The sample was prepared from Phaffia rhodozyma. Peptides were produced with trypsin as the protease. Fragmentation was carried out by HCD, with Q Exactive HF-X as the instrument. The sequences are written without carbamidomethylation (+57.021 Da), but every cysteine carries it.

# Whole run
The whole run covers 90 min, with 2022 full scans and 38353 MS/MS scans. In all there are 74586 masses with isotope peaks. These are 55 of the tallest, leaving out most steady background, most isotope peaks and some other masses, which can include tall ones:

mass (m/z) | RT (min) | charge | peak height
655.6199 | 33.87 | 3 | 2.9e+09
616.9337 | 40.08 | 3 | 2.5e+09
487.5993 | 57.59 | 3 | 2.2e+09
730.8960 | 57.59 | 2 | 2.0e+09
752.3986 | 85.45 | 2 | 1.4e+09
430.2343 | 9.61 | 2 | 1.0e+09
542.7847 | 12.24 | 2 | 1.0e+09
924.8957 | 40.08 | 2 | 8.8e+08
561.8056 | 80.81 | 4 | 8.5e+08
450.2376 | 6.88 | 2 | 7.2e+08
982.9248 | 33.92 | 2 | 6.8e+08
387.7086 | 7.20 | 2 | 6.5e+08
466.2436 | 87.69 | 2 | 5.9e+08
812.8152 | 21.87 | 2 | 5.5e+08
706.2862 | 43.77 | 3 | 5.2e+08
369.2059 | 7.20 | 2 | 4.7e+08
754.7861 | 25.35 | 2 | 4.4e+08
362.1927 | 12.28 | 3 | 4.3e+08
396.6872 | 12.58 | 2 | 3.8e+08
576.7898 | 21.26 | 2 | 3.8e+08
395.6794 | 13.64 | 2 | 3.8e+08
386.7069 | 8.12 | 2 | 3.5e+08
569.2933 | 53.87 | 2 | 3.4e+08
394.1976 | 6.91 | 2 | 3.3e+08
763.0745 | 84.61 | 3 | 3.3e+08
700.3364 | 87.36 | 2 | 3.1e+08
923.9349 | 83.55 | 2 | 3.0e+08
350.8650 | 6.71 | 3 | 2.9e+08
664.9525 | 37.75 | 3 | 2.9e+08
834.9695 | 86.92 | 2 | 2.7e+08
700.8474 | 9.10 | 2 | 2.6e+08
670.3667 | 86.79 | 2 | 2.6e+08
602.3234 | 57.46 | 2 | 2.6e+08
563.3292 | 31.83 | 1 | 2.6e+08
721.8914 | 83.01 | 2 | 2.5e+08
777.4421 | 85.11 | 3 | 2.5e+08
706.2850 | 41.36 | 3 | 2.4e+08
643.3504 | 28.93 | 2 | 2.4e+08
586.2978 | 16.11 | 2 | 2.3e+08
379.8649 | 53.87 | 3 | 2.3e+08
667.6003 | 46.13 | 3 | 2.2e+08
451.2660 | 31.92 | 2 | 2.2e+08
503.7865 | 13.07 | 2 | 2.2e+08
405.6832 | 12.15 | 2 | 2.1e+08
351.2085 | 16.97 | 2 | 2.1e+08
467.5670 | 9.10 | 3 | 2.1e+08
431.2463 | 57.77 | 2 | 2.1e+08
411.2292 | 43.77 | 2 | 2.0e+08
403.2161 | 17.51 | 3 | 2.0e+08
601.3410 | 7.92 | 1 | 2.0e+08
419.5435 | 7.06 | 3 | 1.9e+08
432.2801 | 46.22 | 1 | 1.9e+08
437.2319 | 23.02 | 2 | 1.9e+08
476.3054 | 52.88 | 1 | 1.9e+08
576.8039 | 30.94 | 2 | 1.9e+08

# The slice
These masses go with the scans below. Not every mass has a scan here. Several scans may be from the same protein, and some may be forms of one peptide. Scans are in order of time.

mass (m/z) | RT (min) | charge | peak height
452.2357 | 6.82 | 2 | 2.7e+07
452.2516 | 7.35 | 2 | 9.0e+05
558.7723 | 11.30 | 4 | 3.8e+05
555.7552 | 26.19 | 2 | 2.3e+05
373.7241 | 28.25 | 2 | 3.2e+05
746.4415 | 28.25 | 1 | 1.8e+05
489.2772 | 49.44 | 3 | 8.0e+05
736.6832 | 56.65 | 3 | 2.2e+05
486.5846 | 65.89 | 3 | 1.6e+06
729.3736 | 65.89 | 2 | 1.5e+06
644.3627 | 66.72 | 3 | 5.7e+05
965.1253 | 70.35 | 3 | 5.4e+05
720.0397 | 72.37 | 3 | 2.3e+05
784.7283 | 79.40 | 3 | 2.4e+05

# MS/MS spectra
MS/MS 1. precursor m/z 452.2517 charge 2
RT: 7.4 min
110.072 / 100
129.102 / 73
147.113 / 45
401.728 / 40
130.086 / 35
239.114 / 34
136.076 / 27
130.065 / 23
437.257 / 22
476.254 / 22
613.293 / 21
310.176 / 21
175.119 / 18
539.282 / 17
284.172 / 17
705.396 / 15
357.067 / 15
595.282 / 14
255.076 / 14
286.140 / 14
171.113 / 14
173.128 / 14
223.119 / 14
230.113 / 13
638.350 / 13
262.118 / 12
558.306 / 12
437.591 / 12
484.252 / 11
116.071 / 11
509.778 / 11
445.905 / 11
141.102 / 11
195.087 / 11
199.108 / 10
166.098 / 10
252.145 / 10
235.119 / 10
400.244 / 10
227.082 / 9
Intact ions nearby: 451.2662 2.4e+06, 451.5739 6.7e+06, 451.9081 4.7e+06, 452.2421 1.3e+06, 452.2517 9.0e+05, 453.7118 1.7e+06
Peptide call: TPTKPMTK
Assignment confidence: 85%
Competing matches: none close
Peak labels: y1-H2O 129.102 | y1-NH3 130.086 | y1 147.113 | a2 171.113 | b2 199.108 | y7^2+ 401.728 | y4 476.254 | y6 705.396

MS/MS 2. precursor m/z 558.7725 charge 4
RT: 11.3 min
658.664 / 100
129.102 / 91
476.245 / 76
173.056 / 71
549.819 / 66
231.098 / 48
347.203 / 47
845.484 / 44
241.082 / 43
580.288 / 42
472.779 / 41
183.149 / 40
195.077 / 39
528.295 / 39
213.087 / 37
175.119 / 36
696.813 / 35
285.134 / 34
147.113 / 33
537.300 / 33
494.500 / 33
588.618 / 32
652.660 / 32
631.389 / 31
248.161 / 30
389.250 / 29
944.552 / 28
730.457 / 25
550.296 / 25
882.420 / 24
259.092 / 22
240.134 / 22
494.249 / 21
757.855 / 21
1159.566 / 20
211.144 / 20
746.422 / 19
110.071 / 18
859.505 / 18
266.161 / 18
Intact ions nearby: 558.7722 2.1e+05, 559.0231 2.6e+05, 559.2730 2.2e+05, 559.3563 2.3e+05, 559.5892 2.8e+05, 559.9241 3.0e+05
Peptide call: EEPLSHDHKPTNEK(gg)ETAR
Assignment confidence: 90%
Competing matches: none close
Peak labels: imm H 110.071 | y1 175.119 | a2 231.098 | y5^3+ 240.134 | b2-H2O 241.082 | b2 259.092 | y3 347.203 | y4 476.245 | y16^4+ 494.249 | y16^4+ M+1 494.500 | y9^2+ 580.288 | y14^3+ 588.618 | y16^3+ 658.664 | y14^2+ 882.420 | y9 1159.566

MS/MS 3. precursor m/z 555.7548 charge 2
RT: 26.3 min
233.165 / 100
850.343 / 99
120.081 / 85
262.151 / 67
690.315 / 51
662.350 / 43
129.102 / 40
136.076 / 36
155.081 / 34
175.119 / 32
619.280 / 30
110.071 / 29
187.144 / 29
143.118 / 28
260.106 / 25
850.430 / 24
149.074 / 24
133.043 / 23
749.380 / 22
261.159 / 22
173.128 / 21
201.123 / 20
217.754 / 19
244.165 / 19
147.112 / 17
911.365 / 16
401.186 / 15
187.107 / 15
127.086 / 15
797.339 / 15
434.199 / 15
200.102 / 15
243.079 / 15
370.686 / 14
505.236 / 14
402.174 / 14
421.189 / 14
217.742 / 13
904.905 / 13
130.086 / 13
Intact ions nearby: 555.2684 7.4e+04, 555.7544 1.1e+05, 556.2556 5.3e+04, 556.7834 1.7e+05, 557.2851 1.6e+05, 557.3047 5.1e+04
Peptide call: FICANAGDSR
Assignment confidence: 99%
Competing matches: none close
Peak labels: imm F 120.081 | imm C(cam) 133.043 | y1 175.119 | a2 233.165 | b2 261.159 | y2 262.151 | b3 421.189 | y4 434.199 | y5 505.236 | y6 619.280 | y7 690.315 | y8 850.343

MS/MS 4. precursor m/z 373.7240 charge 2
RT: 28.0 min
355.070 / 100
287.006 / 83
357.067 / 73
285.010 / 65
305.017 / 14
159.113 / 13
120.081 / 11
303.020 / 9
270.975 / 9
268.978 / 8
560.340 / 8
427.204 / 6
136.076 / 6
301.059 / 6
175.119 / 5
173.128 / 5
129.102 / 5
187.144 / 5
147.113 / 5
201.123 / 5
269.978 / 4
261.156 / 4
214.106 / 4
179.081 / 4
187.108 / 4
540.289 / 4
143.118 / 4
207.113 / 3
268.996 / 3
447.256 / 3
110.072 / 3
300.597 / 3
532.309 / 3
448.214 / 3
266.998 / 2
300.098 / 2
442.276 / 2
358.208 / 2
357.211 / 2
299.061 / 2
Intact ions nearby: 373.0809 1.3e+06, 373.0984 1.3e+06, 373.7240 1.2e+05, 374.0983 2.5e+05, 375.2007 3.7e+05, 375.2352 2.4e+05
Peptide call: SVLSVGGK
Assignment confidence: 90%
Competing matches: none close
Peak labels: y1-H2O 129.102 | y1 147.113 | a2 159.113 | b2 187.108 | y3 261.156 | y5 447.256 | y6 560.340

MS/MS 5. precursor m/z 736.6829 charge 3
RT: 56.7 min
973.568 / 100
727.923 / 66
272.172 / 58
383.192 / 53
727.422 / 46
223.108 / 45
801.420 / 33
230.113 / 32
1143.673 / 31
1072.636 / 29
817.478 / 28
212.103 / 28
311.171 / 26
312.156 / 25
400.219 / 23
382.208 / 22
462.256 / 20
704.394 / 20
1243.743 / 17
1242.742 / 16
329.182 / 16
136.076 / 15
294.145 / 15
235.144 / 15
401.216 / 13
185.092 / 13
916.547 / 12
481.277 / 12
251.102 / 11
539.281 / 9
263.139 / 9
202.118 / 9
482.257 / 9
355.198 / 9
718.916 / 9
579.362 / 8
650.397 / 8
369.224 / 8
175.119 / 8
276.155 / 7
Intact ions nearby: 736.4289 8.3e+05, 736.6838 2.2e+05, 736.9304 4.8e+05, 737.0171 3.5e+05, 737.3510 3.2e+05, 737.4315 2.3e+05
Peptide call: SYSSFNYASTGK(gg)PNGLSTGR
Assignment confidence: 60%
Competing matches: none close
Peak labels: imm Y 136.076 | y1 175.119 | a2 223.108 | b2 251.102 | y8^2+ 401.216 | y8 801.420

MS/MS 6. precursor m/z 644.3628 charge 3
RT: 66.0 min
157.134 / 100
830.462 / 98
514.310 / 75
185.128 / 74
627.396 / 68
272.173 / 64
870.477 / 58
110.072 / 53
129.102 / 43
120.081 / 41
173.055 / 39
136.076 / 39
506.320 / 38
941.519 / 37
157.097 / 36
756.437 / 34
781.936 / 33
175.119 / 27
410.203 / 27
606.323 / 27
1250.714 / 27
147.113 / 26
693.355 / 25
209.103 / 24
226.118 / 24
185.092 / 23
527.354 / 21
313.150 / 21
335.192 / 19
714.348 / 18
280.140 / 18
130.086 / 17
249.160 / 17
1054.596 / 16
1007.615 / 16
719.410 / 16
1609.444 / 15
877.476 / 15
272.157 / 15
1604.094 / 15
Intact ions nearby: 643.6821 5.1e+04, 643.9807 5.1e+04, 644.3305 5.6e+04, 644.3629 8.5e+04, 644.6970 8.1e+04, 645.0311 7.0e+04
Peptide call: AISPPQSPVLANEIK(gg)PR
Assignment confidence: 99%
Competing matches: none close
Peak labels: internal-SP-CO 157.097 | a2 157.134 | y1 175.119 | internal-SP 185.092 | b2 185.128 | internal-PQ 226.118 | b3 272.157 | y2 272.173 | internal-PQS 313.150 | internal-SPPQ 410.203 | y3 514.310 | internal-PPQSPV 606.323 | y4 627.396 | y5 756.437 | y13^2+ 781.936 | b15^2+ 830.462 | y6 870.477 | b9 877.476 | y7 941.519 | y8 1054.596 | y10 1250.714

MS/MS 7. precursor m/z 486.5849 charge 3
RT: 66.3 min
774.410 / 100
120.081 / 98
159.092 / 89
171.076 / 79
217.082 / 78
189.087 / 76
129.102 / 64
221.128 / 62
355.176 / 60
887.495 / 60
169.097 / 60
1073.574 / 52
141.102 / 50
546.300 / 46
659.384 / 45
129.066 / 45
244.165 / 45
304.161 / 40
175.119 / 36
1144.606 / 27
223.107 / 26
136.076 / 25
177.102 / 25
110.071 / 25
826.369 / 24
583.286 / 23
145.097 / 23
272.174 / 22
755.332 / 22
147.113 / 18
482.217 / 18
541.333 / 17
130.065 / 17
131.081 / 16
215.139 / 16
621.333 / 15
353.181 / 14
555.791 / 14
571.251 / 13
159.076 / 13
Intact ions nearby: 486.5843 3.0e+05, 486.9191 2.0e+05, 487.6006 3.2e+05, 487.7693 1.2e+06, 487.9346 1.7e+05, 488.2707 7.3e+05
Peptide call: TDPAWIDLK(gg)ER
Assignment confidence: 99%
Competing matches: none close
Peak labels: internal-PA-CO 141.102 | imm W 159.092 | internal-PA 169.097 | y1 175.119 | a2 189.087 | b2 217.082 | y2 304.161 | internal-PAW 355.176 | y3 546.300 | b5 571.251 | internal-PAWID 583.286 | y9^2+ 621.333 | y4 659.384 | y5 774.410 | y6 887.495 | y7 1073.574 | y8 1144.606

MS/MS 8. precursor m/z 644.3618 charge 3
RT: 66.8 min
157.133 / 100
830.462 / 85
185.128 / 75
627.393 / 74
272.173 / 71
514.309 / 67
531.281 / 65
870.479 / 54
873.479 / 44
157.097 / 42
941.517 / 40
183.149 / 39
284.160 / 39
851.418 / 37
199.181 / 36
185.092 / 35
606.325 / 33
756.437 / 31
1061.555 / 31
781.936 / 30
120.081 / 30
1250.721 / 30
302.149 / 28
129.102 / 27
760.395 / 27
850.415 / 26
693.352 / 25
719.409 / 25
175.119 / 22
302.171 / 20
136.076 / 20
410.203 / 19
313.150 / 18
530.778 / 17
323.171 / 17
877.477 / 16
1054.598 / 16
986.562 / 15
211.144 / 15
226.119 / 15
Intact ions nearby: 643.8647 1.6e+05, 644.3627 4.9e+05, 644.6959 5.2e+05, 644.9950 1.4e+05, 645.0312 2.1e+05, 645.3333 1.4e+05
The same precursor as scan 6. The peaks in common include scan 6's y3, y4, y5, y6, y7, y8, y10 and y13^2+.
Peptide call: AISPPQSPVLANEIK(gg)PR
Assignment confidence: 99%
Competing matches: none close
Peak labels: internal-SP-CO 157.097 | a2 157.133 | y1 175.119 | internal-SP 185.092 | b2 185.128 | internal-PQ 226.119 | y2 272.173 | internal-SPV 284.160 | internal-PQS 313.150 | internal-PPQ 323.171 | internal-SPPQ 410.203 | y3 514.309 | internal-PPQSPV 606.325 | y4 627.393 | y5 756.437 | b8-H2O 760.395 | y13^2+ 781.936 | b15^2+ 830.462 | y6 870.479 | b9 877.477 | y7 941.517 | y8 1054.598 | y10 1250.721

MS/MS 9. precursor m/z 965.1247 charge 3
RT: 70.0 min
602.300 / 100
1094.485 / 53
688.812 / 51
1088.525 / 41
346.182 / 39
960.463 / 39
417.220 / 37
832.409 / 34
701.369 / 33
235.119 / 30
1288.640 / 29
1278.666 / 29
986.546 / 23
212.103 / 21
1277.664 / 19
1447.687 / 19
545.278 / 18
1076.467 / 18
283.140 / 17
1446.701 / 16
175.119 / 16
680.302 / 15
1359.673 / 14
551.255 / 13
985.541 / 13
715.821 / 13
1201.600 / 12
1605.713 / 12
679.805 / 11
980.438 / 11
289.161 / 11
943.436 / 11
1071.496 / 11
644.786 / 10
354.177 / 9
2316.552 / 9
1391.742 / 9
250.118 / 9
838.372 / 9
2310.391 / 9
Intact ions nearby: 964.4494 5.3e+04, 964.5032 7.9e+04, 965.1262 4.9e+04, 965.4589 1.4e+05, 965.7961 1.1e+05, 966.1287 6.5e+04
Peptide call: HPGASTPSSGTNPNAASASLQQMVGQAGNR
Assignment confidence: 99%
Competing matches: none close
Peak labels: y1 175.119 | internal-NP 212.103 | b2 235.119 | internal-PNA 283.140 | y2 289.161 | y3 346.182 | internal-PNAA 354.177 | y4 417.220 | y5 545.278 | b6 551.255 | y6 602.300 | b14-NH3^2+ 644.786 | b15-H2O^2+ 679.805 | b15-NH3^2+ 680.302 | b15^2+ 688.812 | y7 701.369 | b16-NH3^2+ 715.821 | y8 832.409 | b19-NH3^2+ 838.372 | y9-NH3 943.436 | y9 960.463 | b11 980.438 | y10-NH3 1071.496 | b12-H2O 1076.467 | y10 1088.525 | b12 1094.485 | y11 1201.600 | y12 1288.640 | y13 1359.673 | y14 1446.701 | b18 1605.713

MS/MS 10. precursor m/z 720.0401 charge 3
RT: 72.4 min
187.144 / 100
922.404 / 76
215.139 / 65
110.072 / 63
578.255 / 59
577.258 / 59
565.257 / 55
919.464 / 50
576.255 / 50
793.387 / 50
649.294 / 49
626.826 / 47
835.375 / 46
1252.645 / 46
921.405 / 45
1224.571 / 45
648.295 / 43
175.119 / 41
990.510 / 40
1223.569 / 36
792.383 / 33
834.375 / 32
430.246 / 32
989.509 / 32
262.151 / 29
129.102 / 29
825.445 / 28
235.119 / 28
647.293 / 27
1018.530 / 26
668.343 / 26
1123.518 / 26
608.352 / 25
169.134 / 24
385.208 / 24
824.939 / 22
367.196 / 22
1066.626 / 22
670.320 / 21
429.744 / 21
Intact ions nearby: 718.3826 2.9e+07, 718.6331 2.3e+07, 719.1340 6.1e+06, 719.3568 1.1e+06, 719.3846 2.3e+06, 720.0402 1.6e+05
Peptide call: VGHDTPLSVPHVFNTAPVDR
Assignment confidence: 90%
Competing matches: none close
Peak labels: imm H 110.072 | a2 129.102 | y1 175.119 | y11^2+ 626.826 | y15^2+ 824.939 | y15^2+ M+1 825.445 | y8 919.464 | y9 1018.530 | y11 1252.645

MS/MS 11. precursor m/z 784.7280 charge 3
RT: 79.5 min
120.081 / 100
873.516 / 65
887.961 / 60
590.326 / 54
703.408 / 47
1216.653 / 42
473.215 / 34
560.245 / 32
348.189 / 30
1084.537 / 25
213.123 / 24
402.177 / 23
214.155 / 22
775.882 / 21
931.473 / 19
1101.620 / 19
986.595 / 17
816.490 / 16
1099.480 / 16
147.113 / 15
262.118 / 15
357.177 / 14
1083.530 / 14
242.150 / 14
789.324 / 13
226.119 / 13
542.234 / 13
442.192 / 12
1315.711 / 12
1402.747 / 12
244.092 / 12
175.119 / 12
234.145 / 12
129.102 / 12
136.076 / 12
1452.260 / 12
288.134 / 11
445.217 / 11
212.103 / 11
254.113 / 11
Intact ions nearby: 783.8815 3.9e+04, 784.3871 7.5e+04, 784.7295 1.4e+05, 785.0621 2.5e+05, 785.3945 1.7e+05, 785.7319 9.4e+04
Peptide call: GGFGTASPSSTSVDDLGLLK(gg)NSK
Assignment confidence: 99%
Competing matches: none close
Peak labels: imm F 120.081 | y1-H2O 129.102 | y1 147.113 | y2 234.145 | b3 262.118 | y3 348.189 | internal-TASP 357.177 | b5-H2O 402.177 | b6-H2O 473.215 | b7-H2O 560.245 | y4 590.326 | y5 703.408 | y6 816.490 | y7 873.516 | y16^2+ 887.961 | y17^2+ 931.473 | y8 986.595 | y9 1101.620 | y10 1216.653 | y11 1315.711 | y12 1402.747

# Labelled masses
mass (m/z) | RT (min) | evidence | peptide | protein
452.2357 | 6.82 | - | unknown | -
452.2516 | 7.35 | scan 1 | TPTKPMTK | Adp-ribosylation factor gtpase-activating protein agd5 (A0A0F7SR34)
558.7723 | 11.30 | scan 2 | EEPLSHDHKPTNEK(gg)ETAR | protein-serine/threonine phosphatase (A0A0F7SQX9)
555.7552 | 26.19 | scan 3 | FICANAGDSR | protein-serine/threonine phosphatase (A0A0F7SQX9)
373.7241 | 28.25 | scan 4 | SVLSVGGK | protein-serine/threonine phosphatase (A0A0F7SQX9)
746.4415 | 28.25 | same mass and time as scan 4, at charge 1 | SVLSVGGK | protein-serine/threonine phosphatase (A0A0F7SQX9)
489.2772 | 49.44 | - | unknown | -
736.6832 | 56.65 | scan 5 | SYSSFNYASTGK(gg)PNGLSTGR (uncertain) | Adp-ribosylation factor gtpase-activating protein agd5 (A0A0F7SR34), if the peptide is right
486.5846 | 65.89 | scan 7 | TDPAWIDLK(gg)ER | Adp-ribosylation factor gtpase-activating protein agd5 (A0A0F7SR34)
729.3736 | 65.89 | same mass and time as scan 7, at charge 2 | TDPAWIDLK(gg)ER | Adp-ribosylation factor gtpase-activating protein agd5 (A0A0F7SR34)
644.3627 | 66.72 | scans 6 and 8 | AISPPQSPVLANEIK(gg)PR | Adp-ribosylation factor gtpase-activating protein agd5 (A0A0F7SR34)
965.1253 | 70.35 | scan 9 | HPGASTPSSGTNPNAASASLQQMVGQAGNR | protein-serine/threonine phosphatase (A0A0F7SQX9)
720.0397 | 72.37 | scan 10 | VGHDTPLSVPHVFNTAPVDR | protein-serine/threonine phosphatase (A0A0F7SQX9)
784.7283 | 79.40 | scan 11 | GGFGTASPSSTSVDDLGLLK(gg)NSK | Adp-ribosylation factor gtpase-activating protein agd5 (A0A0F7SR34)

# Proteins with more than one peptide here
- Scans 1, 6, 7, 8 and 11: 4 peptides of Adp-ribosylation factor gtpase-activating protein agd5 (A0A0F7SR34, Phaffia rhodozyma). These scans cover residues 197-204, 599-615, 647-657 and 773-795 of its 1121 residues. Scan 5 may belong here too.
- Scans 2, 3, 4, 9 and 10: 5 peptides of protein-serine/threonine phosphatase (A0A0F7SQX9, Phaffia rhodozyma). These scans cover residues 138-173 and 316-365 of its 507 residues.